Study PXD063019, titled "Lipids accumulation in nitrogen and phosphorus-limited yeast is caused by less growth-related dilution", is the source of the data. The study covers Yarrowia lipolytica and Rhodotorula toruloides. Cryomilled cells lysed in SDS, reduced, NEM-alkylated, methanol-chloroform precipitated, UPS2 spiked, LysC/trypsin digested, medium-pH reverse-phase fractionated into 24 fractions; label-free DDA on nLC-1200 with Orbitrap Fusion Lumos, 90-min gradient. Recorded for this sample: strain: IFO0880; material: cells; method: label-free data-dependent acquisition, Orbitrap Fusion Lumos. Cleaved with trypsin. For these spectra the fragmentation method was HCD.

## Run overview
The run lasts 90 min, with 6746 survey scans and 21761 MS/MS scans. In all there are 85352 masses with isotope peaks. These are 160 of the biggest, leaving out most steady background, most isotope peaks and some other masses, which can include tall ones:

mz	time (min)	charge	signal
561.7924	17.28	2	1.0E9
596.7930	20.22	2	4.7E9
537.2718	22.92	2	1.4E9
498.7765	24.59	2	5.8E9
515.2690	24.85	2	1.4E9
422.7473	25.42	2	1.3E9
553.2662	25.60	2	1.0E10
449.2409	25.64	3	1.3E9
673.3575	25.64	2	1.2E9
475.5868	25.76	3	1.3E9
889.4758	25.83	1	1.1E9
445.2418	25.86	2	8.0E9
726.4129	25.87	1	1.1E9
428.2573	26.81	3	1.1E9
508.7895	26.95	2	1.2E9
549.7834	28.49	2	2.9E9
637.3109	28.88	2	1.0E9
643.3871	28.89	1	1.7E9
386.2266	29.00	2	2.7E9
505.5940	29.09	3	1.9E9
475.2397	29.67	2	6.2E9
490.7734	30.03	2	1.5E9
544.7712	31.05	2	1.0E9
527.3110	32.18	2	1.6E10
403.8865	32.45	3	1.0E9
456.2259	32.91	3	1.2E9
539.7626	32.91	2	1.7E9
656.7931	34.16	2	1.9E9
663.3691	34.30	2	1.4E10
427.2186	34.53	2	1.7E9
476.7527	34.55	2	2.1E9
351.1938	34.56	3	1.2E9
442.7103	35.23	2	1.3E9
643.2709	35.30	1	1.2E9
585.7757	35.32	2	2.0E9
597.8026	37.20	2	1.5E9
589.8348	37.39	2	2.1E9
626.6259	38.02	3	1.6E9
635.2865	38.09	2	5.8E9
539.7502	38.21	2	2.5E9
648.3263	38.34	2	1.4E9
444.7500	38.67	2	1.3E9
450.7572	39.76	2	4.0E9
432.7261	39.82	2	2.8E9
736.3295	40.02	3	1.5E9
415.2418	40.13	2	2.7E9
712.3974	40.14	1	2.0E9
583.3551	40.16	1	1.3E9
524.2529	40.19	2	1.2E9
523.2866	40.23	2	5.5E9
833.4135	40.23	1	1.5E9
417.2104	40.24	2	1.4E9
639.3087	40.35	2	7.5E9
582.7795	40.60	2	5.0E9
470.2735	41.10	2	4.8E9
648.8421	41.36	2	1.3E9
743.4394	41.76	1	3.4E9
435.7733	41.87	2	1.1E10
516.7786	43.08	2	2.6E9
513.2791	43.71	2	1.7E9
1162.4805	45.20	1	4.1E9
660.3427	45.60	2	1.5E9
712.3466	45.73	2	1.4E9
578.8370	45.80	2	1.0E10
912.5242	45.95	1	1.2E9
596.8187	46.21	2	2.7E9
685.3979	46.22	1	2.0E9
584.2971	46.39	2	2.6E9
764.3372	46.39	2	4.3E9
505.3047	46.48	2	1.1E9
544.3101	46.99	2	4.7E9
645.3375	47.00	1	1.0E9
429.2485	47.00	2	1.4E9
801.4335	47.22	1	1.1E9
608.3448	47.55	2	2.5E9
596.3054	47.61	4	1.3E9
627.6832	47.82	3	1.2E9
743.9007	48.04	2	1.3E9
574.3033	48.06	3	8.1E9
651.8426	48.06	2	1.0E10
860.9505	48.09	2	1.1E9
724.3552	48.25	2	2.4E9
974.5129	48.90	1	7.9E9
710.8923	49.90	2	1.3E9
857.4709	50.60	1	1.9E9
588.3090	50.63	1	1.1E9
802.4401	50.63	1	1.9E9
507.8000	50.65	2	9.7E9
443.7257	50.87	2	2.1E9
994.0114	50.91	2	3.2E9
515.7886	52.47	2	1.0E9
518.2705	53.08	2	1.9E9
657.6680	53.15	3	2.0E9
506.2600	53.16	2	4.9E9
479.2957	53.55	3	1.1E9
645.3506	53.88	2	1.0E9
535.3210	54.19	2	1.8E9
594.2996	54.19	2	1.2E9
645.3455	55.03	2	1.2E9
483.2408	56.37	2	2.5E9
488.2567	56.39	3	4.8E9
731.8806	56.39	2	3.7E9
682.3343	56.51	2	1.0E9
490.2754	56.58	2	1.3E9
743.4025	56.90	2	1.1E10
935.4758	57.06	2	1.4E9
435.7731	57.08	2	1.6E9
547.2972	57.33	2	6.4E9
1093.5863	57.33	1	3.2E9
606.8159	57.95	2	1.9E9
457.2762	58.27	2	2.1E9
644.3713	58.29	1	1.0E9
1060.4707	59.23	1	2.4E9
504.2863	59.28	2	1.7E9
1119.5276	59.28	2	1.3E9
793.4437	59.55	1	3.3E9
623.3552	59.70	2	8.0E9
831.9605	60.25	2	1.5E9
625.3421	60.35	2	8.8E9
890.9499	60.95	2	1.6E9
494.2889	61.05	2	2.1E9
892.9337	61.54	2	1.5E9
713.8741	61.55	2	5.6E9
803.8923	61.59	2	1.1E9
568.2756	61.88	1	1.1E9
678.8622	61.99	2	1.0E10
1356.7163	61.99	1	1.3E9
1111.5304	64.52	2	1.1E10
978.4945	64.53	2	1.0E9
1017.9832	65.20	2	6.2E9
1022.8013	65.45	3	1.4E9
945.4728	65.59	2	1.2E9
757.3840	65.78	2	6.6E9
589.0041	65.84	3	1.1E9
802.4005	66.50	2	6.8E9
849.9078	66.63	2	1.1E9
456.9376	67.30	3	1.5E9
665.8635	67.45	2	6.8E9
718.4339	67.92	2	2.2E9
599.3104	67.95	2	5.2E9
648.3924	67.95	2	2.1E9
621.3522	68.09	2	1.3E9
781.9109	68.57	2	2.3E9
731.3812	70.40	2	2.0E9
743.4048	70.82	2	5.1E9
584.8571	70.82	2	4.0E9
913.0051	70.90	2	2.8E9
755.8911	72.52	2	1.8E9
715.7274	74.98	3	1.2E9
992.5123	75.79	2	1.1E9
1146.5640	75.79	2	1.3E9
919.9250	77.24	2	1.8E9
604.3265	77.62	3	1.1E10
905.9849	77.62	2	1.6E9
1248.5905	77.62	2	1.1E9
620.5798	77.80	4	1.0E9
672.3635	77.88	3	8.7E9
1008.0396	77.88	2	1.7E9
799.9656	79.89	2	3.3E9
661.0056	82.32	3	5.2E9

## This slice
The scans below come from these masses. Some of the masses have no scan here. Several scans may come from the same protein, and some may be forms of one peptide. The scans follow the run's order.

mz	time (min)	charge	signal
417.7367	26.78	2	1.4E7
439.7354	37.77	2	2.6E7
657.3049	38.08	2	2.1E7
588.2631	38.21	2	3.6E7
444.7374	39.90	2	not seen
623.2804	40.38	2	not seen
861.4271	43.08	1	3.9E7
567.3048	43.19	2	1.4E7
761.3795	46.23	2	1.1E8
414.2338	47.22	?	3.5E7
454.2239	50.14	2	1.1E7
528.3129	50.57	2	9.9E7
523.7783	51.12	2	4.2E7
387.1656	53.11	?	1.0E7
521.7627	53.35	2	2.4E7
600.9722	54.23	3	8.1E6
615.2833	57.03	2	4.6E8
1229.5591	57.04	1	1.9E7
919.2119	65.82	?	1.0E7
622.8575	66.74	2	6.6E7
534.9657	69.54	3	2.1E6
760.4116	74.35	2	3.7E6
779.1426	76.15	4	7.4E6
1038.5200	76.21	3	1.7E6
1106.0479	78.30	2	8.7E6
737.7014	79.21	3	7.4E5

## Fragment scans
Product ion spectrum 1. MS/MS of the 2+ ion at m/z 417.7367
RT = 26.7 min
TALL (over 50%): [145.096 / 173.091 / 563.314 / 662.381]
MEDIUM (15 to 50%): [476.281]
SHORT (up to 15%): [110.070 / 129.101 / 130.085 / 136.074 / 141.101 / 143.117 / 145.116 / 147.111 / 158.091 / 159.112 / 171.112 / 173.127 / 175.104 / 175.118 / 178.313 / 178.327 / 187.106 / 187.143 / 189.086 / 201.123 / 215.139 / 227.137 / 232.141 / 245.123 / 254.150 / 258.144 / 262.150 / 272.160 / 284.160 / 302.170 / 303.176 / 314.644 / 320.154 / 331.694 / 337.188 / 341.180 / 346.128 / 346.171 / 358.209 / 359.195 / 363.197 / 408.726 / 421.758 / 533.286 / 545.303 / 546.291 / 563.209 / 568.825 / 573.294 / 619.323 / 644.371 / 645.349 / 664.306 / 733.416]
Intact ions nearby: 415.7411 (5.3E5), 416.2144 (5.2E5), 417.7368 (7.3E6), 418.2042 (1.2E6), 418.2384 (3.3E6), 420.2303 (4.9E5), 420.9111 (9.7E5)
Ions assigned: 175.118 (y1 +R); 262.150 (y2 +S); 363.197 (y3 +T); 476.281 (y4 +L); 563.314 (y5 +S); 662.381 (y6 +V); 331.694 (y6^2+); 733.416 (y7 +A); 173.091 (b2 +TA); 272.160 (b3 +V); 359.195 (b4 +S); 158.091 (y1-NH3); 245.123 (y2-NH3); 346.171 (y3-NH3); 545.303 (y5-H2O); 546.291 (y5-NH3); 644.371 (y6-H2O); 645.349 (y6-NH3); 358.209 (y7-H2O^2+); 254.150 (b3-H2O); 341.180 (b4-H2O); 145.096 (a2); 143.117 (int AV-CO); 159.112 (int VS-CO); 171.112 (int AV); 173.127 (int SL-CO); 187.106 (int VS); 187.143 (int LT-CO); 189.086 (int TS); 201.123 (int SL); 215.139 (int LT); 258.144 (int AVS); 284.160 (int SLT-H2O); 302.170 (int SLT)
Best candidate: TAVSLTSR (prob. 0.99)
Source protein: Leucine-rich repeat-containing protein 40 (FGENESH: predicted gene_3.138, A0A0K3CF64)

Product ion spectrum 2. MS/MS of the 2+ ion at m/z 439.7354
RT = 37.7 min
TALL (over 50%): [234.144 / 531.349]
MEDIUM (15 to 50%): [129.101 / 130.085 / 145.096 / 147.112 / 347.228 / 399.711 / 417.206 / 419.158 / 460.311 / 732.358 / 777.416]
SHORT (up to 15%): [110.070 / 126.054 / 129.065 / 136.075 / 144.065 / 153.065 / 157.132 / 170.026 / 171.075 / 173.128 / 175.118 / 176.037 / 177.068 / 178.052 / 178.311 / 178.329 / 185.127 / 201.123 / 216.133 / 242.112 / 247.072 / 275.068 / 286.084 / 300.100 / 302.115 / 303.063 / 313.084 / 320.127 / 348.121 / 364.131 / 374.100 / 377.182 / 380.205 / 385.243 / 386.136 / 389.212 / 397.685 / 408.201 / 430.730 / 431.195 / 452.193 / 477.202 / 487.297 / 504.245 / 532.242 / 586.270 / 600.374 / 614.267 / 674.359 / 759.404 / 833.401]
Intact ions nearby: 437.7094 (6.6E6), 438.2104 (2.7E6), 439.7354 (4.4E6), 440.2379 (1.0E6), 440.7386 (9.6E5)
Ions assigned: 147.112 (y1 +K); 234.144 (y2 +S); 347.228 (y3 +L); 460.311 (y4 +L); 531.349 (y5 +A); 348.121 (b3 +[+42.0106]-M[+15.9949]SA); 419.158 (b4 +A); 532.242 (b5 +L); 732.358 (b7 +LS); 129.101 (y1-H2O); 130.085 (y1-NH3); 216.133 (y2-H2O); 320.127 (a3); 504.245 (a5); 430.730 (precursor-H2O^2+); 157.132 (int AL-CO); 173.128 (int LS-CO); 185.127 (int AL); 201.123 (int LS); 385.243 (int ALLS)
Best candidate: [+42.0106]-M[+15.9949]SAALLSK (prob. 0.70); or something else (prob. 0.30)
Source protein: RHTO0S04e11980g1_1 (RHTO0S_04e11980g, A0A061AX06), if the peptide is right

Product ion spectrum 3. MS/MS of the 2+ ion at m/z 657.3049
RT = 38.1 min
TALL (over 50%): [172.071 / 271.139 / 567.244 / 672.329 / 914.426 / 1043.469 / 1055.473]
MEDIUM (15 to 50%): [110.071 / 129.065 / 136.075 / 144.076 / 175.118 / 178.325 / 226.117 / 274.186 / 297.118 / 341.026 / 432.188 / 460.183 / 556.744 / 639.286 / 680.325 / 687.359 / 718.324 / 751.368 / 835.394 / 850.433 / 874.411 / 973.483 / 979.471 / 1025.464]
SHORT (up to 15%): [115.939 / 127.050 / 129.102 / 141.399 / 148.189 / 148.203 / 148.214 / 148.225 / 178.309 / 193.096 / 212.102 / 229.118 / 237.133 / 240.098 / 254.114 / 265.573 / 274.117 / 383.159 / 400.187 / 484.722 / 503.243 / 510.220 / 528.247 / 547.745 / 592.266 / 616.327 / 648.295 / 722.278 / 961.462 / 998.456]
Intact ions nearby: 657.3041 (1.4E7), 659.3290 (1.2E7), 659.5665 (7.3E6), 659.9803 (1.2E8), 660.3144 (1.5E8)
Ions assigned: 510.220 (y4); 567.244 (y5 +G); 680.325 (y6 +L); 751.368 (y7 +A); 914.426 (y8 +Y); 1043.469 (y9 +E); 172.071 (b2 +NG); 271.139 (b3 +V); 400.187 (b4 +E); 129.102 (y1-H2O); 503.243 (y5-CH4SO); 616.327 (y6-CH4SO); 850.433 (y8-CH4SO); 979.471 (y9-CH4SO); 1025.464 (y9-H2O); 254.114 (b3-NH3); 383.159 (b4-NH3); 144.076 (a2); 648.295 (precursor-H2O^2+); 136.075 (immonium Y)
Best candidate: NGVEYALGTM[+15.9949]DK (prob. 0.99)
Source protein: RHTO0S04e07316g1_1 (RHTO0S_04e07316g, A0A061AY27)

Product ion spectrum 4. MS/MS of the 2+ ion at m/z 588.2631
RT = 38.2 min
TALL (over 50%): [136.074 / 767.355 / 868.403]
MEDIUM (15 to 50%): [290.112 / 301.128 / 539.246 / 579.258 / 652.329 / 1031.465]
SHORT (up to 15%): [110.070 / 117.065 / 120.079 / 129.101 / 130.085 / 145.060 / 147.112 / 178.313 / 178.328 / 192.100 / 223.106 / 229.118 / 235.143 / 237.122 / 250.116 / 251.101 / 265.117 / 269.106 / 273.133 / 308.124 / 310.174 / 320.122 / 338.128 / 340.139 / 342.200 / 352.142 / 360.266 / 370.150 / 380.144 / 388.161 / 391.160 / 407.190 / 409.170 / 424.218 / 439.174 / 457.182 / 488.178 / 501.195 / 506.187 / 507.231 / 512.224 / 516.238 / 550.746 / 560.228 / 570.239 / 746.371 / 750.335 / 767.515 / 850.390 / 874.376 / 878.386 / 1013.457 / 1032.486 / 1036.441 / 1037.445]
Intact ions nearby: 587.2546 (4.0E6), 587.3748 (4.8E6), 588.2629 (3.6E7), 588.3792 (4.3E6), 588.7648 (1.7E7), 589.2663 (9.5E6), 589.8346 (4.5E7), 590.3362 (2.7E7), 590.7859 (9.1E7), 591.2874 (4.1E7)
Ions assigned: 147.112 (y1 +K); 310.174 (y2 +Y); 424.218 (y3 +N); 539.246 (y4 +D); 652.329 (y5 +L); 767.355 (y6 +D); 868.403 (y7 +T); 1031.465 (y8 +Y); 516.238 (y8^2+); 145.060 (b2 +GS); 308.124 (b3 +Y); 409.170 (b4 +T); 129.101 (y1-H2O); 130.085 (y1-NH3); 407.190 (y3-NH3); 750.335 (y6-NH3); 850.390 (y7-H2O); 1013.457 (y8-H2O); 507.231 (y8-H2O^2+); 550.746 (y9-H2O^2+); 290.112 (b3-H2O); 391.160 (b4-H2O); 506.187 (b5-H2O); 117.065 (a2); 579.258 (precursor-H2O^2+); 223.106 (int SY-CO); 229.118 (int DL); 237.122 (int YT-CO); 251.101 (int SY); 265.117 (int YT); 380.144 (int YTD); 136.074 (immonium Y)
Best candidate: GSYTDLDNYK (prob. 0.99)
Source protein: BY PROTMAP: gi|472582340|gb|EMS20032.1| GDP-fucose protein O-fucosyltransferase [Rhodosporidium toruloides NP11] gi|647400245|emb|CDR45531.1| RHTO0S11e01640g1_1 [Rhodosporidium toruloides] (FGENESH: predicted gene_3.58, A0A0K3CEX2)

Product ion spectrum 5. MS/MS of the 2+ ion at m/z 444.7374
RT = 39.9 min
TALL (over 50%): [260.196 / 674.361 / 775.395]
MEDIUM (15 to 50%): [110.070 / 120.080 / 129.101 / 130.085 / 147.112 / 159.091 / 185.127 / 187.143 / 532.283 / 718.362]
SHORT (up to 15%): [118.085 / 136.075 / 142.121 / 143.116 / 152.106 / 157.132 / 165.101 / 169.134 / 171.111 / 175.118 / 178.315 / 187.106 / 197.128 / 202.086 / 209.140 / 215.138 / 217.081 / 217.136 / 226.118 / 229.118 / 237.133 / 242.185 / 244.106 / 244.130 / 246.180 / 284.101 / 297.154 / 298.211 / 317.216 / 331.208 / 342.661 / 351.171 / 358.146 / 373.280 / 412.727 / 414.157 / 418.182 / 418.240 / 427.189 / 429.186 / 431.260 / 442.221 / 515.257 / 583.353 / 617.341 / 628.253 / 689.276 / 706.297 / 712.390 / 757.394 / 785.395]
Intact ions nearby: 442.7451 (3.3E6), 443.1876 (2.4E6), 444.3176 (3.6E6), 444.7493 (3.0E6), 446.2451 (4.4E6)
Ions assigned: 175.118 (y1 +R); 331.208 (y3 +VG); 418.240 (y4 +S); 532.283 (y5 +N); 718.362 (y6 +W); 171.111 (b2 +IG); 515.257 (y5-NH3); 351.171 (y6-NH3^2+); 143.116 (a2); 226.118 (int SVG-H2O); 244.130 (int SVG); 159.091 (immonium W)
Best candidate: IGWNSVGR (prob. 0.95)
Source protein: BY PROTMAP: gi|472582340|gb|EMS20032.1| GDP-fucose protein O-fucosyltransferase [Rhodosporidium toruloides NP11] gi|647400245|emb|CDR45531.1| RHTO0S11e01640g1_1 [Rhodosporidium toruloides] (FGENESH: predicted gene_3.58, A0A0K3CEX2)

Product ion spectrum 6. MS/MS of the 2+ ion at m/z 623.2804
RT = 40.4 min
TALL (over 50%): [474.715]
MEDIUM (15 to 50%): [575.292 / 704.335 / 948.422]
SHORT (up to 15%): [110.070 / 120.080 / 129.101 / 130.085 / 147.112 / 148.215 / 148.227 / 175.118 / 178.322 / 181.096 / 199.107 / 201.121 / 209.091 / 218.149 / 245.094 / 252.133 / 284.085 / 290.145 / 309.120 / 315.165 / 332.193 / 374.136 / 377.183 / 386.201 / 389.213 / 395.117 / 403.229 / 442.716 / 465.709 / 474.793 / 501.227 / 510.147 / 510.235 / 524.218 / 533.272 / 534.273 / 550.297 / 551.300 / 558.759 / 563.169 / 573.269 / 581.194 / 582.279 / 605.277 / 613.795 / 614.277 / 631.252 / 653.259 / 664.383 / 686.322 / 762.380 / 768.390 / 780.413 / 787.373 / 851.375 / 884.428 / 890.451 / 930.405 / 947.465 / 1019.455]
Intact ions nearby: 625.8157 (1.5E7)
Ions assigned: 175.118 (y1 +R); 290.145 (y2 +D); 389.213 (y3 +V); 575.292 (y4 +W); 704.335 (y5 +E); 851.375 (y6 +M[+15.9949]); 948.422 (y7 +P); 474.715 (y7^2+); 1019.455 (y8 +A); 510.235 (y8^2+); 558.759 (y9^2+ +P); 686.322 (y5-H2O); 787.373 (y6-CH4SO); 884.428 (y7-CH4SO); 930.405 (y7-H2O); 442.716 (y7-CH4SO^2+); 465.709 (y7-H2O^2+); 501.227 (y8-H2O^2+); 209.091 (b2-H2O); 377.183 (b4-H2O); 524.218 (b5-H2O); 653.259 (b6-H2O); 199.107 (a2); 614.277 (precursor-H2O^2+); 245.094 (int PM[+15.9949]); 374.136 (int PM[+15.9949]E)
Best candidate: EPAPM[+15.9949]EWVDR (prob. 0.99)
Source protein: BY PROTMAP: gi|472586208|gb|EMS23736.1| translation Initiation factor eIF-4e [Rhodosporidium toruloides NP11] gi|647397706|emb|CDR40942.1| RHTO0S05e09362g1_1 [Rhodosporidium toruloides] (FGENESH: predicted gene_12.247, A0A0K3CSQ7)

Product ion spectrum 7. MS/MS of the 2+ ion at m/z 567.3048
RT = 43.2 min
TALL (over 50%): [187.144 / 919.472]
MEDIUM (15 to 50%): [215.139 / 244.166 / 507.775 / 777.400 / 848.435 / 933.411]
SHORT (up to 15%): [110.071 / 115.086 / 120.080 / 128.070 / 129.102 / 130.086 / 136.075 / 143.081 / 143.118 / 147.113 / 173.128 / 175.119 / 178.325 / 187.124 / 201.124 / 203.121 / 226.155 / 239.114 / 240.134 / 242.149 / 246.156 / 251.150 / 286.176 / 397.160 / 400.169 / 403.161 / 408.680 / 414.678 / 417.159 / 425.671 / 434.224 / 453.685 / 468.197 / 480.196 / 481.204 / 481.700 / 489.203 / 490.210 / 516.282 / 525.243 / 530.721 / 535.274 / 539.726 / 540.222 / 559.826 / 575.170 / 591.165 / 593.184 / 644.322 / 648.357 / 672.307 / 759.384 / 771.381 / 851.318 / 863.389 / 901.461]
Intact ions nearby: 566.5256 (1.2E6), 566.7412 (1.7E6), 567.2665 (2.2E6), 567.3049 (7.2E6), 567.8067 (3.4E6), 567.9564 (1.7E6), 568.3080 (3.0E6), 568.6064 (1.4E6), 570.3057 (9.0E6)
Ions assigned: 147.113 (y1 +K); 434.224 (y4 +GTE); 535.274 (y5 +T); 648.357 (y6 +L); 777.400 (y7 +E); 848.435 (y8 +A); 919.472 (y9 +A); 215.139 (b2 +TL); 286.176 (b3 +A); 129.102 (y1-H2O); 130.086 (y1-NH3); 759.384 (y7-H2O); 901.461 (y9-H2O); 507.775 (y10-H2O^2+); 187.144 (a2); 115.086 (int AA-CO); 143.081 (int AA)
Best candidate: TLAAELTGTEK (prob. 0.99)
Source protein: BY PROTMAP: gi|472585379|gb|EMS22933.1| heat shock protein/chaperonin [Rhodosporidium toruloides NP11] gi|647399511|emb|CDR44349.1| RHTO0S09e02938g1_1 [Rhodosporidium toruloides] (FGENESH: predicted gene_11.224, A0A0K3CMG5)

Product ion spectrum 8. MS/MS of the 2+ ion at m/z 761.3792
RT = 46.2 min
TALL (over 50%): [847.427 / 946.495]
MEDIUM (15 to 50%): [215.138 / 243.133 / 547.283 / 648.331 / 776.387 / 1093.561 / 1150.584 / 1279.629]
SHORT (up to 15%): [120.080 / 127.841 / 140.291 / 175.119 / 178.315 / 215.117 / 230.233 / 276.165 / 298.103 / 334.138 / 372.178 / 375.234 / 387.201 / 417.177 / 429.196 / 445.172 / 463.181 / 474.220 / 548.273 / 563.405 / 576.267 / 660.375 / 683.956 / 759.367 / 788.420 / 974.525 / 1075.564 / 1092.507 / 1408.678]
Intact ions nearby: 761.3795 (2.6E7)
Ions assigned: 175.119 (y1 +R); 276.165 (y2 +T); 375.234 (y3 +V); 547.283 (y5 +GD); 648.331 (y6 +T); 776.387 (y7 +Q); 847.427 (y8 +A); 946.495 (y9 +V); 1093.561 (y10 +F); 1150.584 (y11 +G); 1279.629 (y12 +E); 1408.678 (y13 +E); 243.133 (b2 +IE); 372.178 (b3 +E); 429.196 (b4 +G); 576.267 (b5 +F); 759.367 (y7-NH3); 215.138 (a2); 548.273 (a5); 334.138 (int EGF); 463.181 (int EEGF); 120.080 (immonium F)
Best candidate: IEEGFVAQTGDVTR (prob. 0.99)
Source protein: peptidylprolyl isomerase (FGENESH: predicted gene_8.228, A0A0K3CIN9)

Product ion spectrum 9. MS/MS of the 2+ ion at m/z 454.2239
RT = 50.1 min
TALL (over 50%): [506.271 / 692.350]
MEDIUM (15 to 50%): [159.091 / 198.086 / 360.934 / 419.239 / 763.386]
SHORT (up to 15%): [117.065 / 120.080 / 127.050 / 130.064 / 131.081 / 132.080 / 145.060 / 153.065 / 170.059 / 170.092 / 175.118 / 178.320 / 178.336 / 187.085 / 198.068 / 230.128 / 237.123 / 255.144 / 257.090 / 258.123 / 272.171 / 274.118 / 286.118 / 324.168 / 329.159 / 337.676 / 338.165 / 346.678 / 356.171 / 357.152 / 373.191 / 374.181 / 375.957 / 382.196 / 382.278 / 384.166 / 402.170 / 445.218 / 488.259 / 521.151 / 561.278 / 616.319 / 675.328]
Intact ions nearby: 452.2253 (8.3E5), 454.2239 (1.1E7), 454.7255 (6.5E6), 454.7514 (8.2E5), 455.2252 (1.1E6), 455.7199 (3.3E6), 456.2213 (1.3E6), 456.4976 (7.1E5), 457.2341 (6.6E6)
Ions assigned: 175.118 (y1 +R); 272.171 (y2 +P); 419.239 (y3 +F); 506.271 (y4 +S); 692.350 (y5 +W); 346.678 (y5^2+); 763.386 (y6 +A); 382.196 (y6^2+); 145.060 (b2 +GS); 255.144 (y2-NH3); 488.259 (y4-H2O); 675.328 (y5-NH3); 337.676 (y5-H2O^2+); 338.165 (y5-NH3^2+); 373.191 (y6-H2O^2+); 127.050 (b2-H2O); 198.086 (b3-H2O); 384.166 (b4-H2O); 117.065 (a2); 445.218 (precursor-H2O^2+); 230.128 (int AW-CO); 258.123 (int AW); 274.118 (int WS); 120.080 (immonium F); 159.091 (immonium W)
Best candidate: GSAWSFPR (prob. 0.99)
Source protein: Dcp2, box A domain-domain containing protein (FGENESH: predicted gene_15.185, A0A0K3CPX9)

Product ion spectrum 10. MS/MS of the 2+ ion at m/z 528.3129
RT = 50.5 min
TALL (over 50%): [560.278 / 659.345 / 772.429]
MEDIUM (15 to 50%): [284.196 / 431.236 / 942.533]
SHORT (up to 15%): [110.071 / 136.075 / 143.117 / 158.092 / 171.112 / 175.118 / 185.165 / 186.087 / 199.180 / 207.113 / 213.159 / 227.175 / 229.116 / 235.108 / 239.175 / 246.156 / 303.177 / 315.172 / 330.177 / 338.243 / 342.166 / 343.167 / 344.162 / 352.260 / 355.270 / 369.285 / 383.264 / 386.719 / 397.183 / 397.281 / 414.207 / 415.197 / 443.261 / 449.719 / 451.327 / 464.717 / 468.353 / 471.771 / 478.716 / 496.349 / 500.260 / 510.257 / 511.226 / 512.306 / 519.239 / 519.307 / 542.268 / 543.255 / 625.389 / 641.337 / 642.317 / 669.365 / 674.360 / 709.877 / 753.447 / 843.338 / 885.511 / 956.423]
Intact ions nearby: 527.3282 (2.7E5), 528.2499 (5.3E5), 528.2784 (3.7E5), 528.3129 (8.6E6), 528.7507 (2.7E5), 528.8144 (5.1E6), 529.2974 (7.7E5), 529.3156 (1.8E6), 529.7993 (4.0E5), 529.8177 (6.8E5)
Ions assigned: 175.118 (y1 +R); 246.156 (y2 +A); 303.177 (y3 +G); 431.236 (y4 +Q); 560.278 (y5 +E); 659.345 (y6 +V); 330.177 (y6^2+); 772.429 (y7 +L); 386.719 (y7^2+); 885.511 (y8 +L); 443.261 (y8^2+); 942.533 (y9 +G); 471.771 (y9^2+); 171.112 (b2 +IG); 284.196 (b3 +L); 397.281 (b4 +L); 496.349 (b5 +V); 625.389 (b6 +E); 753.447 (b7 +Q); 158.092 (y1-NH3); 414.207 (y4-NH3); 542.268 (y5-H2O); 543.255 (y5-NH3); 641.337 (y6-H2O); 642.317 (y6-NH3); 143.117 (a2); 369.285 (a4); 468.353 (a5); 519.307 (precursor-H2O^2+); 185.165 (int LV-CO); 186.087 (int QG); 199.180 (int LL-CO); 213.159 (int LV); 227.175 (int LL); 229.116 (int VE); 383.264 (int GLLV)
Best candidate: IGLLVEQGAR (prob. 0.99)
Source protein: BY PROTMAP: gi|472585379|gb|EMS22933.1| heat shock protein/chaperonin [Rhodosporidium toruloides NP11] gi|647399511|emb|CDR44349.1| RHTO0S09e02938g1_1 [Rhodosporidium toruloides] (FGENESH: predicted gene_11.224, A0A0K3CMG5)

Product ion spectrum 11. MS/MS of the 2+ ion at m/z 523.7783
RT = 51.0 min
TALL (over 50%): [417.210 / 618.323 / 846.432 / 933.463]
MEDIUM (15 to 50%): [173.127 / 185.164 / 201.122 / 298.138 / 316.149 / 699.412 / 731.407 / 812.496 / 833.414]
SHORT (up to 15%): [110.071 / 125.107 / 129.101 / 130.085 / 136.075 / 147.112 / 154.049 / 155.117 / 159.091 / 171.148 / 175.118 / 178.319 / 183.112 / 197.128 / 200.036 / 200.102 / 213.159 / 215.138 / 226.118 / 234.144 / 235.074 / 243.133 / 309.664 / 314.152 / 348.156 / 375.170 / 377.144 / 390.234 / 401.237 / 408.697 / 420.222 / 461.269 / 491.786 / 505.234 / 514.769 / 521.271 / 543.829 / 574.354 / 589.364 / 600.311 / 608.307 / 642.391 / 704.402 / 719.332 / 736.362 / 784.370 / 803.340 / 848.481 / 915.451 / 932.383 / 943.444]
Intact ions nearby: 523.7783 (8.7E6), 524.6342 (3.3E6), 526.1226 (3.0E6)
Ions assigned: 147.112 (y1 +K); 234.144 (y2 +S); 420.222 (y3 +W); 521.271 (y4 +T); 618.323 (y5 +P); 309.664 (y5^2+); 731.407 (y6 +L); 846.432 (y7 +D); 933.463 (y8 +S); 201.122 (b2 +LS); 316.149 (b3 +D); 129.101 (y1-H2O); 130.085 (y1-NH3); 600.311 (y5-H2O); 915.451 (y8-H2O); 183.112 (b2-H2O); 298.138 (b3-H2O); 173.127 (a2); 514.769 (precursor-H2O^2+); 159.091 (immonium W)
Best candidate: LSDLPTWSK (prob. 0.99)
Source protein: Dcp2, box A domain-domain containing protein (FGENESH: predicted gene_15.185, A0A0K3CPX9)

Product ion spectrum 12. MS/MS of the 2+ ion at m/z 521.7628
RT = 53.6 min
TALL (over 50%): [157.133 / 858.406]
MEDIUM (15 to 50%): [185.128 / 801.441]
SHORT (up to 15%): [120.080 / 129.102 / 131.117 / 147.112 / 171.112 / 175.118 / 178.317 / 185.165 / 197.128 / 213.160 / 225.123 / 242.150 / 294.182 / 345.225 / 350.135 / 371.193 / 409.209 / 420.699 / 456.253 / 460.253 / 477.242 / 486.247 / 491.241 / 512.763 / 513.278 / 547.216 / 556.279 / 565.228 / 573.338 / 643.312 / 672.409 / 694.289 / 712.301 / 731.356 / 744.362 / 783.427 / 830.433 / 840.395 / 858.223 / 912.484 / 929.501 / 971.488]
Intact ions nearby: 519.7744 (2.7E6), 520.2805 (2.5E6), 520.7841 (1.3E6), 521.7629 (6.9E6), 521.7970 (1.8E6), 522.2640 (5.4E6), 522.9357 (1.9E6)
Ions assigned: 147.112 (y1 +K); 294.182 (y2 +F); 409.209 (y3 +D); 556.279 (y4 +F); 643.312 (y5 +S); 744.362 (y6 +T); 858.406 (y8 +GG); 971.488 (y9 +L); 486.247 (y9^2+); 185.128 (b2 +AL); 242.150 (b3 +G); 129.102 (y1-H2O); 840.395 (y8-H2O); 420.699 (y8-H2O^2+); 477.242 (y9-H2O^2+); 157.133 (a2); 512.763 (precursor-H2O^2+); 171.112 (int LG); 350.135 (int SFD); 120.080 (immonium F)
Best candidate: ALGGTSFDFK (prob. 0.99)
Source protein: RHTO0S04e11980g1_1 (RHTO0S_04e11980g, A0A061AX06)

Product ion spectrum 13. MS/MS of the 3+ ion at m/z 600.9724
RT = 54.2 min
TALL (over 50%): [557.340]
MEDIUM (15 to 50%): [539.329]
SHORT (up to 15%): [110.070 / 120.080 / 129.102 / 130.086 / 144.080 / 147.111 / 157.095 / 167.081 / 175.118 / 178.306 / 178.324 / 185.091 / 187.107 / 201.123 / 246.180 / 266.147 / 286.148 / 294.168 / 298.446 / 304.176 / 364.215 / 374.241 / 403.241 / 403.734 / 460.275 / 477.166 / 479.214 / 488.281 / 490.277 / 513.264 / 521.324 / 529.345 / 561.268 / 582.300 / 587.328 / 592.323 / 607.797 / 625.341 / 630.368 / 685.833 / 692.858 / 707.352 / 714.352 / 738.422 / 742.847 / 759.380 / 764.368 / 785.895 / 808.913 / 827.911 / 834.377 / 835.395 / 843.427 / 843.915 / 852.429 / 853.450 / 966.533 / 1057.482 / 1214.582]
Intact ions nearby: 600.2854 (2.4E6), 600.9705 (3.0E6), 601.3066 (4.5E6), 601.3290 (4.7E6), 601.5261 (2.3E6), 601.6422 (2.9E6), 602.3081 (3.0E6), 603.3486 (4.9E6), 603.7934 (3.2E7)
Ions assigned: 147.111 (y1 +K); 246.180 (y2 +V); 374.241 (y4 +GA); 488.281 (y5 +N); 625.341 (y6 +H); 738.422 (y7 +L); 853.450 (y8 +D); 966.533 (y9 +I); 1214.582 (y11 +PC[+47.9847]); 607.797 (y11^2+); 685.833 (y12^2+ +R); 759.380 (y13^2+ +F); 808.913 (y14^2+ +V); 852.429 (y15^2+ +S); 185.091 (b2 +PS); 587.328 (b5 +VFR); 294.168 (b5^2+); 742.847 (b13^2+); 827.911 (b15^2+ +AV); 129.102 (y1-H2O); 130.086 (y1-NH3); 843.427 (y15-H2O^2+); 843.915 (y15-NH3^2+); 167.081 (b2-H2O); 266.147 (b3-H2O); 157.095 (a2); 403.241 (int VFR); 477.166 (int PC[+47.9847]ID); 490.277 (int SVFR); 110.070 (immonium H); 120.080 (immonium F)
Best candidate: PSVFRPC[+47.9847]IDLHNGAVK (prob. 0.85); or something else (prob. 0.15)
Source protein: 1-(5-phosphoribosyl)-5-[(5-phosphoribosylamino)methylideneamino] imidazole-4-carboxamide isomerase (FGENESH: predicted gene_17.61, A0A0K3CRL4)

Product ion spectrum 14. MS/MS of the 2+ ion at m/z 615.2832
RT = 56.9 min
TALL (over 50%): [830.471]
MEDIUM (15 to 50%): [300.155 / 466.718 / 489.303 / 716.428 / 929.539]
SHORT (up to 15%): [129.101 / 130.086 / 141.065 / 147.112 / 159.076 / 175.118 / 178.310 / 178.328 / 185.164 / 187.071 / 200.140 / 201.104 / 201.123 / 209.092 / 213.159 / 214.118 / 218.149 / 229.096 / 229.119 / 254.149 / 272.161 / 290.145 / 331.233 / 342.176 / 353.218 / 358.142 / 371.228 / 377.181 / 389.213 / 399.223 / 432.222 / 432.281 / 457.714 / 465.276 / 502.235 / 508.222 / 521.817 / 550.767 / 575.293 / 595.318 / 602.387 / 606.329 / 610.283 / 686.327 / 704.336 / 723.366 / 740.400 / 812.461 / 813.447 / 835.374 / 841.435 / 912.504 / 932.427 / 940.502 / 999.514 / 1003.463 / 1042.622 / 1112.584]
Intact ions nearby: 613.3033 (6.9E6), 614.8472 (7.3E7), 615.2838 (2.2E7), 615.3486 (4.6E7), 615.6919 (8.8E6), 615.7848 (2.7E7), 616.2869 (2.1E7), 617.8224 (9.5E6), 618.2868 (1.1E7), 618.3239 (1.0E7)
Relative to scan 6, the neutral mass is about 15.99 Da lighter. The peaks in common include that scan's y1, y2, y3, y4 and y5. Shifted by that mass, divided by the ion's charge: that scan's y6 to 835.374, y7 to 932.427, y7^2+ to 466.718, y8 to 1003.463, y8^2+ to 502.235.
Ions assigned: 175.118 (y1 +R); 290.145 (y2 +D); 389.213 (y3 +V); 575.293 (y4 +W); 704.336 (y5 +E); 835.374 (y6 +M); 932.427 (y7 +P); 466.718 (y7^2+); 1003.463 (y8 +A); 502.235 (y8^2+); 550.767 (y9^2+ +P); 686.327 (y5-H2O); 457.714 (y7-H2O^2+); 209.092 (b2-H2O); 377.181 (b4-H2O); 508.222 (b5-H2O); 358.142 (int PME)
Best candidate: EPAPMEWVDR (prob. 0.99)
Source protein: BY PROTMAP: gi|472586208|gb|EMS23736.1| translation Initiation factor eIF-4e [Rhodosporidium toruloides NP11] gi|647397706|emb|CDR40942.1| RHTO0S05e09362g1_1 [Rhodosporidium toruloides] (FGENESH: predicted gene_12.247, A0A0K3CSQ7)
Another precursor seems to contribute: ADLVNNLGTIAK (2+), giving 147.112 (y1); 187.071 (b2); 218.149 (y2); 300.155 (b3); 331.233 (y3); 399.223 (b4); 432.281 (y4); 489.303 (y5); 602.387 (y6); 716.428 (y7); 830.471 (y8); 929.539 (y9); 1042.622 (y10)

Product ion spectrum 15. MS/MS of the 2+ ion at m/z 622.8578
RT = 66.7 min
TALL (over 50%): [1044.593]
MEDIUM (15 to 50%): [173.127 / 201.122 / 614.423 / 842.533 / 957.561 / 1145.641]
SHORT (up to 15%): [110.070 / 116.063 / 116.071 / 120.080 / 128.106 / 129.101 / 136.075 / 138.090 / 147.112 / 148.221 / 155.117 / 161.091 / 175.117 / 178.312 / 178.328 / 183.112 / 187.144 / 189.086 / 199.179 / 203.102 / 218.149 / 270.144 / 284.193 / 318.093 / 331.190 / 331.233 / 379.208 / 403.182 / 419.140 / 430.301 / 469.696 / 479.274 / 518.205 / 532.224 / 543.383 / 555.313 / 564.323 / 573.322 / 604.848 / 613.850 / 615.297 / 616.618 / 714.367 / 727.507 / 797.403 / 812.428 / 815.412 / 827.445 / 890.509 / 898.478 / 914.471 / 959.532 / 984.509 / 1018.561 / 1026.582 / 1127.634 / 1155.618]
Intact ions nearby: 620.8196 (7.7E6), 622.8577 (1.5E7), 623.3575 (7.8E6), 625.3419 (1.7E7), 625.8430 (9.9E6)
Ions assigned: 147.112 (y1 +K); 218.149 (y2 +A); 331.233 (y3 +L); 430.301 (y4 +V); 543.383 (y5 +L); 614.423 (y6 +A); 727.507 (y7 +I); 842.533 (y8 +D); 957.561 (y9 +D); 1044.593 (y10 +S); 1145.641 (y11 +T); 573.322 (y11^2+); 201.122 (b2 +VT); 403.182 (b4 +SD); 518.205 (b5 +D); 815.412 (b8 +IAL); 914.471 (b9 +V); 129.101 (y1-H2O); 1026.582 (y10-H2O); 1127.634 (y11-H2O); 564.323 (y11-H2O^2+); 183.112 (b2-H2O); 270.144 (b3-H2O); 797.403 (b8-H2O); 173.127 (a2); 613.850 (precursor-H2O^2+); 161.091 (int TS-CO); 189.086 (int TS); 318.093 (int SDD); 419.140 (int TSDD)
Best candidate: VTSDDIALVLAK (prob. 0.99)
Source protein: BY PROTMAP: gi|472585379|gb|EMS22933.1| heat shock protein/chaperonin [Rhodosporidium toruloides NP11] gi|647399511|emb|CDR44349.1| RHTO0S09e02938g1_1 [Rhodosporidium toruloides] (FGENESH: predicted gene_11.224, A0A0K3CMG5)

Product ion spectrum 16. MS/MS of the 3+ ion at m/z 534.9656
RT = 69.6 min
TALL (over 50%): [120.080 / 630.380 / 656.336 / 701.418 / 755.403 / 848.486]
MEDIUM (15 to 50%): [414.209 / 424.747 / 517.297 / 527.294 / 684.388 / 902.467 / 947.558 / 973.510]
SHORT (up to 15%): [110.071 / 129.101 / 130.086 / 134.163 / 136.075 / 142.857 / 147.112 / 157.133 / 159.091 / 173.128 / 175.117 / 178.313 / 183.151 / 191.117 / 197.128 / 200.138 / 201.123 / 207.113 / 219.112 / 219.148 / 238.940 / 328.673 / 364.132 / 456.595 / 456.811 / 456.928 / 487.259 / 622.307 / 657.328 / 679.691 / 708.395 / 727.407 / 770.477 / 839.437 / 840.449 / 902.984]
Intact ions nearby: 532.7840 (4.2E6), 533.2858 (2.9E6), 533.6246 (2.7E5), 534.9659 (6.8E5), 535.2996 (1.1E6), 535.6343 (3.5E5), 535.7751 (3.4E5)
Ions assigned: 147.112 (y1 +K); 517.297 (y4 +EQL); 630.380 (y5 +L); 701.418 (y6 +A); 848.486 (y7 +F); 424.747 (y7^2+); 947.558 (y8 +V); 414.209 (b3 +REQ); 527.294 (b4 +L); 656.336 (b5 +E); 328.673 (b5^2+); 755.403 (b6 +V); 902.467 (b7 +F); 973.510 (b8 +A); 487.259 (b8^2+); 129.101 (y1-H2O); 130.086 (y1-NH3); 684.388 (y6-NH3); 727.407 (a6); 191.117 (int FA-CO); 219.112 (int FA); 120.080 (immonium F)
Best candidate: REQLEVFALEQLK (prob. 0.99)
Source protein: BY PROTMAP: gi|472583394|gb|EMS21037.1| DASH complex, subunit Spc34 [Rhodosporidium toruloides NP11] gi|647401729|emb|CDR48084.1| RHTO0S16e00936g1_1 [Rhodosporidium toruloides] (FGENESH: predicted gene_2.289, A0A0K3C6G2)

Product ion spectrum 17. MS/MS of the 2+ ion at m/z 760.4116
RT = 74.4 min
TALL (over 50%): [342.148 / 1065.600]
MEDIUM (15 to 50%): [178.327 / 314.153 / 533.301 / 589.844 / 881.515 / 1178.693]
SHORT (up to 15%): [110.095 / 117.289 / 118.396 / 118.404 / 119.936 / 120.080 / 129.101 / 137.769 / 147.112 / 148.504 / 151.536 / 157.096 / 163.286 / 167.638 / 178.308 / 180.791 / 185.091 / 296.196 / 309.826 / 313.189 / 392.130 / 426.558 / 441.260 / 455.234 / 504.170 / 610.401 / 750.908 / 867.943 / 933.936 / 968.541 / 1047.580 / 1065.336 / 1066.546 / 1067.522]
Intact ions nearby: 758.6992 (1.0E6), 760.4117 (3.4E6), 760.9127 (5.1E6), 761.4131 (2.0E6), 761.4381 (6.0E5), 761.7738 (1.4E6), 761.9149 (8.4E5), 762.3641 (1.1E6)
Ions assigned: 147.112 (y1 +K); 610.401 (y6); 881.515 (y9 +PSS); 441.260 (y9^2+); 968.541 (y10 +S); 1065.600 (y11 +P); 533.301 (y11^2+); 1178.693 (y12 +L); 589.844 (y12^2+); 342.148 (b2 +LC[+125.0477]); 455.234 (b3 +L); 129.101 (y1-H2O); 1047.580 (y11-H2O); 314.153 (a2); 157.096 (int PS-CO); 185.091 (int PS)
Best candidate: LC[+125.0477]LPSPSSPLGPVK (prob. 0.90)
Source protein: RNA helicase (FGENESH: predicted gene_6.237, A0A0K3CCH8)

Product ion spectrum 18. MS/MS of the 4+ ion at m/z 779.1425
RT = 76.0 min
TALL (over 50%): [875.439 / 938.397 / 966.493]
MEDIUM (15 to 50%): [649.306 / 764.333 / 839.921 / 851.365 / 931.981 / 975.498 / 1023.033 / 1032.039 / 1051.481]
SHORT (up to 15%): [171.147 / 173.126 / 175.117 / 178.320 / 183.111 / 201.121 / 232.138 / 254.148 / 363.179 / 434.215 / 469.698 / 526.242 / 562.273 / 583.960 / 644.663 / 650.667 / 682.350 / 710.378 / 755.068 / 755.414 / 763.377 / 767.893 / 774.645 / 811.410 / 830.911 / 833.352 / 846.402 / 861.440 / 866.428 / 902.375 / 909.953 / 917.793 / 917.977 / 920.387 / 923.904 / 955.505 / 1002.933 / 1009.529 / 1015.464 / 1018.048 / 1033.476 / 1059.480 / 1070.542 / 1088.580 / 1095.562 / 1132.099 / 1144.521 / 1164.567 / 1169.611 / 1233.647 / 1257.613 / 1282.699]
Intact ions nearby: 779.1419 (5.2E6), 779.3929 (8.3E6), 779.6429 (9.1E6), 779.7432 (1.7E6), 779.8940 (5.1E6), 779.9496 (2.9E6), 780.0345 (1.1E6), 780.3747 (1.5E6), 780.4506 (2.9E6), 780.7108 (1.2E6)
Ions assigned: 175.117 (y1 +R); 232.138 (y2 +G); 363.179 (y3 +M); 434.215 (y4 +A); 562.273 (y5 +Q); 649.306 (y6 +S); 764.333 (y7 +D); 851.365 (y8 +S); 938.397 (y9 +S); 469.698 (y9^2+); 1051.481 (y10 +I); 526.242 (y10^2+); 1164.567 (y11 +I); 1070.542 (b10); 1169.611 (b11 +V); 1282.699 (b12 +L); 710.378 (b13^2+ +H); 767.893 (b14^2+ +D); 811.410 (b15^2+ +S); 839.921 (b16^2+ +G); 875.439 (b17^2+ +A); 583.960 (b17^3+); 931.981 (b18^2+ +I); 975.498 (b19^2+ +S); 650.667 (b19^3+); 1032.039 (b20^2+ +I); 1088.580 (b21^2+ +I); 1132.099 (b22^2+ +S); 755.068 (b22^3+); 917.793 (b27^3+); 833.352 (y8-H2O); 920.387 (y9-H2O); 1033.476 (y10-H2O); 830.911 (b16-H2O^2+); 866.428 (b17-H2O^2+); 966.493 (b19-H2O^2+); 1023.033 (b20-H2O^2+); 774.645 (precursor-H2O^4+); 173.126 (int IS-CO); 183.111 (int IS-H2O); 201.121 (int IS)
Best candidate: IRAETIAAEDVLHDSGAISIISSDSQAMGR (prob. 0.99)
Source protein: urease (FGENESH: predicted gene_15.132, A0A0K3CR89)

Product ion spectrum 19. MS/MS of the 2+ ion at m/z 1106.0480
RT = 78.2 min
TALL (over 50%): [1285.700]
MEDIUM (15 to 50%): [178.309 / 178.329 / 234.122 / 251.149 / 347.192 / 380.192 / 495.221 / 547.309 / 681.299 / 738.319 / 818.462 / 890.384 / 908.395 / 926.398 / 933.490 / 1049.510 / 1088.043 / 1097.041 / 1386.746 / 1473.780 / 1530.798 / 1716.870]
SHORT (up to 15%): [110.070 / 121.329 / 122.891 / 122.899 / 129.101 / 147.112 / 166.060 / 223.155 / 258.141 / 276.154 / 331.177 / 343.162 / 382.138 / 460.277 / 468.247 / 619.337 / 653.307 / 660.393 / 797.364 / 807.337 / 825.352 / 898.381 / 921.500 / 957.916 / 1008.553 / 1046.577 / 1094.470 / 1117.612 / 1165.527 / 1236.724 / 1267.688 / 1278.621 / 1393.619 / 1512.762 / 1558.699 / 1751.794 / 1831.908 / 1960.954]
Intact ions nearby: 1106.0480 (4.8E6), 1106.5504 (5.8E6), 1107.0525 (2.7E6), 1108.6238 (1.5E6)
Ions assigned: 147.112 (y1 +K); 276.154 (y2 +E); 347.192 (y3 +A); 460.277 (y4 +L); 547.309 (y5 +S); 660.393 (y6 +L); 818.462 (y8 +SA); 933.490 (y9 +D); 1046.577 (y10 +I); 1117.612 (y11 +A); 1285.700 (y13 +PA); 1386.746 (y14 +T); 1473.780 (y15 +S); 1530.798 (y16 +G); 1716.870 (y17 +W); 1831.908 (y18 +D); 1960.954 (y19 +E); 1049.510 (y20^2+ +H); 251.149 (b2 +LH); 380.192 (b3 +E); 495.221 (b4 +D); 681.299 (b5 +W); 738.319 (b6 +G); 825.352 (b7 +S); 926.398 (b8 +T); 1165.527 (b11 +PAA); 1278.621 (b12 +I); 129.101 (y1-H2O); 258.141 (y2-H2O); 1267.688 (y13-H2O); 807.337 (b7-H2O); 908.395 (b8-H2O); 223.155 (a2); 653.307 (a5); 1097.041 (precursor-H2O^2+); 343.162 (int GSTP); 382.138 (int HED); 468.247 (int PAAID); 110.070 (immonium H)
Best candidate: LHEDWGSTPAAIDSALSLAEK (prob. 0.99)
Source protein: urease (FGENESH: predicted gene_15.132, A0A0K3CR89)

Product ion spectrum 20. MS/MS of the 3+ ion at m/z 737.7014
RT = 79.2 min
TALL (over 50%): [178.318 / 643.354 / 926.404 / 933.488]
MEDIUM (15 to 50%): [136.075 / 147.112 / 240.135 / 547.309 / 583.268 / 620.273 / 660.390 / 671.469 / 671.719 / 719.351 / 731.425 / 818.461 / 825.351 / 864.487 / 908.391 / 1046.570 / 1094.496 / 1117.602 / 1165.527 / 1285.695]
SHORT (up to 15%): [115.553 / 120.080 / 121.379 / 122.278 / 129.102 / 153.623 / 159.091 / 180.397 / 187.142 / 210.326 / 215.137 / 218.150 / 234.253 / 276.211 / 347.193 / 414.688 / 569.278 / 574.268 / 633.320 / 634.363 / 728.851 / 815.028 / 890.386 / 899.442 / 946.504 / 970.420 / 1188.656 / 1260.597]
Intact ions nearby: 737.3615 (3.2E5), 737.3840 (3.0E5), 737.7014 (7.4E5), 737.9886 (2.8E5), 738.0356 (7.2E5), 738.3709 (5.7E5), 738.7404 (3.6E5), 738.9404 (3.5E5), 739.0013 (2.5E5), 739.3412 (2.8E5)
The same neutral mass as scan 19, in a different charge state. Recurring here: that scan's y3, y5, y6, y8, y9, y10, y11 and y13.
Ions assigned: 147.112 (y1 +K); 347.193 (y3 +AE); 547.309 (y5 +SL); 660.390 (y6 +L); 731.425 (y7 +A); 818.461 (y8 +S); 933.488 (y9 +D); 1046.570 (y10 +I); 1117.602 (y11 +A); 1188.656 (y12 +A); 1285.695 (y13 +P); 643.354 (y13^2+); 825.351 (b7); 926.404 (b8 +T); 1094.496 (b10 +PA); 1165.527 (b11 +A); 583.268 (b11^2+); 129.102 (y1-H2O); 908.391 (b8-H2O); 574.268 (b11-H2O^2+); 1260.597 (b12-H2O); 240.135 (int PAA); 159.091 (immonium W)
Best candidate: LHEDWGSTPAAIDSALSLAEK (prob. 0.99)
Source protein: urease (FGENESH: predicted gene_15.132, A0A0K3CR89)

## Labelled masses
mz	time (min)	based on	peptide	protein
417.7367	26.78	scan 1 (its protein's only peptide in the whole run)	TAVSLTSR	Leucine-rich repeat-containing protein 40 (A0A0K3CF64) (rests on one peptide)
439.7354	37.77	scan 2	[+42.0106]-M[+15.9949]SAALLSK (uncertain)	RHTO0S04e11980g1_1 (A0A061AX06), if the peptide is right
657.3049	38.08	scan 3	NGVEYALGTM[+15.9949]DK	RHTO0S04e07316g1_1 (A0A061AY27)
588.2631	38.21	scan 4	GSYTDLDNYK	BY PROTMAP: gi|472582340|gb|EMS20032.1| GDP-fucose protein O-fucosyltransferase [Rhodosporidium toruloides NP11] gi|647400245|emb|CDR45531.1| RHTO0S11e01640g1_1 [Rhodosporidium toruloides] (A0A0K3CEX2)
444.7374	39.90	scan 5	IGWNSVGR	BY PROTMAP: gi|472582340|gb|EMS20032.1| GDP-fucose protein O-fucosyltransferase [Rhodosporidium toruloides NP11] gi|647400245|emb|CDR45531.1| RHTO0S11e01640g1_1 [Rhodosporidium toruloides] (A0A0K3CEX2)
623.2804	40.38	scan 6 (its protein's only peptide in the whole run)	EPAPM[+15.9949]EWVDR	BY PROTMAP: gi|472586208|gb|EMS23736.1| translation Initiation factor eIF-4e [Rhodosporidium toruloides NP11] gi|647397706|emb|CDR40942.1| RHTO0S05e09362g1_1 [Rhodosporidium toruloides] (A0A0K3CSQ7) (rests on one peptide)
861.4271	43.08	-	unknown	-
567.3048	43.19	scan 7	TLAAELTGTEK	BY PROTMAP: gi|472585379|gb|EMS22933.1| heat shock protein/chaperonin [Rhodosporidium toruloides NP11] gi|647399511|emb|CDR44349.1| RHTO0S09e02938g1_1 [Rhodosporidium toruloides] (A0A0K3CMG5)
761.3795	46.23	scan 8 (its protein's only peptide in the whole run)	IEEGFVAQTGDVTR	peptidylprolyl isomerase (A0A0K3CIN9) (rests on one peptide)
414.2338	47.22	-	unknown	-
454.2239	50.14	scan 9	GSAWSFPR	Dcp2, box A domain-domain containing protein (A0A0K3CPX9)
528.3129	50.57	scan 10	IGLLVEQGAR	BY PROTMAP: gi|472585379|gb|EMS22933.1| heat shock protein/chaperonin [Rhodosporidium toruloides NP11] gi|647399511|emb|CDR44349.1| RHTO0S09e02938g1_1 [Rhodosporidium toruloides] (A0A0K3CMG5)
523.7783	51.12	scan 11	LSDLPTWSK	Dcp2, box A domain-domain containing protein (A0A0K3CPX9)
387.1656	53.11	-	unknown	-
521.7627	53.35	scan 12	ALGGTSFDFK	RHTO0S04e11980g1_1 (A0A061AX06)
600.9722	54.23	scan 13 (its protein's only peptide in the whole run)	PSVFRPC[+47.9847]IDLHNGAVK	1-(5-phosphoribosyl)-5-[(5-phosphoribosylamino)methylideneamino] imidazole-4-carboxamide isomerase (A0A0K3CRL4) (rests on one peptide)
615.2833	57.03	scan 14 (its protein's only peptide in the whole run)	EPAPMEWVDR	BY PROTMAP: gi|472586208|gb|EMS23736.1| translation Initiation factor eIF-4e [Rhodosporidium toruloides NP11] gi|647397706|emb|CDR40942.1| RHTO0S05e09362g1_1 [Rhodosporidium toruloides] (A0A0K3CSQ7) (rests on one peptide)
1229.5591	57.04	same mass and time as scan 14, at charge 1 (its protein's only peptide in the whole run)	EPAPMEWVDR	BY PROTMAP: gi|472586208|gb|EMS23736.1| translation Initiation factor eIF-4e [Rhodosporidium toruloides NP11] gi|647397706|emb|CDR40942.1| RHTO0S05e09362g1_1 [Rhodosporidium toruloides] (A0A0K3CSQ7) (rests on one peptide)
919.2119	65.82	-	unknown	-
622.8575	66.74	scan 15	VTSDDIALVLAK	BY PROTMAP: gi|472585379|gb|EMS22933.1| heat shock protein/chaperonin [Rhodosporidium toruloides NP11] gi|647399511|emb|CDR44349.1| RHTO0S09e02938g1_1 [Rhodosporidium toruloides] (A0A0K3CMG5)
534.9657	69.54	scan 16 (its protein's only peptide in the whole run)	REQLEVFALEQLK	BY PROTMAP: gi|472583394|gb|EMS21037.1| DASH complex, subunit Spc34 [Rhodosporidium toruloides NP11] gi|647401729|emb|CDR48084.1| RHTO0S16e00936g1_1 [Rhodosporidium toruloides] (A0A0K3C6G2) (rests on one peptide)
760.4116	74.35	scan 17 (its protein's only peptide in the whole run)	LC[+125.0477]LPSPSSPLGPVK	RNA helicase (A0A0K3CCH8) (rests on one peptide)
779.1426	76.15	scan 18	IRAETIAAEDVLHDSGAISIISSDSQAMGR	urease (A0A0K3CR89)
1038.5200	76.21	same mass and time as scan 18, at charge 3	IRAETIAAEDVLHDSGAISIISSDSQAMGR	urease (A0A0K3CR89)
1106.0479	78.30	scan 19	LHEDWGSTPAAIDSALSLAEK	urease (A0A0K3CR89)
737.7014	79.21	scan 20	LHEDWGSTPAAIDSALSLAEK	urease (A0A0K3CR89)

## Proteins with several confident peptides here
- Scans 4 and 5: 2 peptides of BY PROTMAP: gi|472582340|gb|EMS20032.1| GDP-fucose protein O-fucosyltransferase [Rhodosporidium toruloides NP11] gi|647400245|emb|CDR45531.1| RHTO0S11e01640g1_1 [Rhodosporidium toruloides] (FGENESH: predicted gene_3.58, A0A0K3CEX2). These scans cover residues 137-144 and 491-500 of its 624 residues.
- Scans 7, 10 and 15: 3 peptides of BY PROTMAP: gi|472585379|gb|EMS22933.1| heat shock protein/chaperonin [Rhodosporidium toruloides NP11] gi|647399511|emb|CDR44349.1| RHTO0S09e02938g1_1 [Rhodosporidium toruloides] (FGENESH: predicted gene_11.224, A0A0K3CMG5). These scans cover residues 457-468, 543-553 and 727-736 of its 826 residues.
- Scans 9 and 11: 2 peptides of Dcp2, box A domain-domain containing protein (FGENESH: predicted gene_15.185, A0A0K3CPX9). These scans cover residues 138-145 and 235-243 of its 855 residues.
- Scans 18, 19 and 20: 2 peptides of urease (FGENESH: predicted gene_15.132, A0A0K3CR89). These scans cover residues 504-524 and 619-648 of its 869 residues.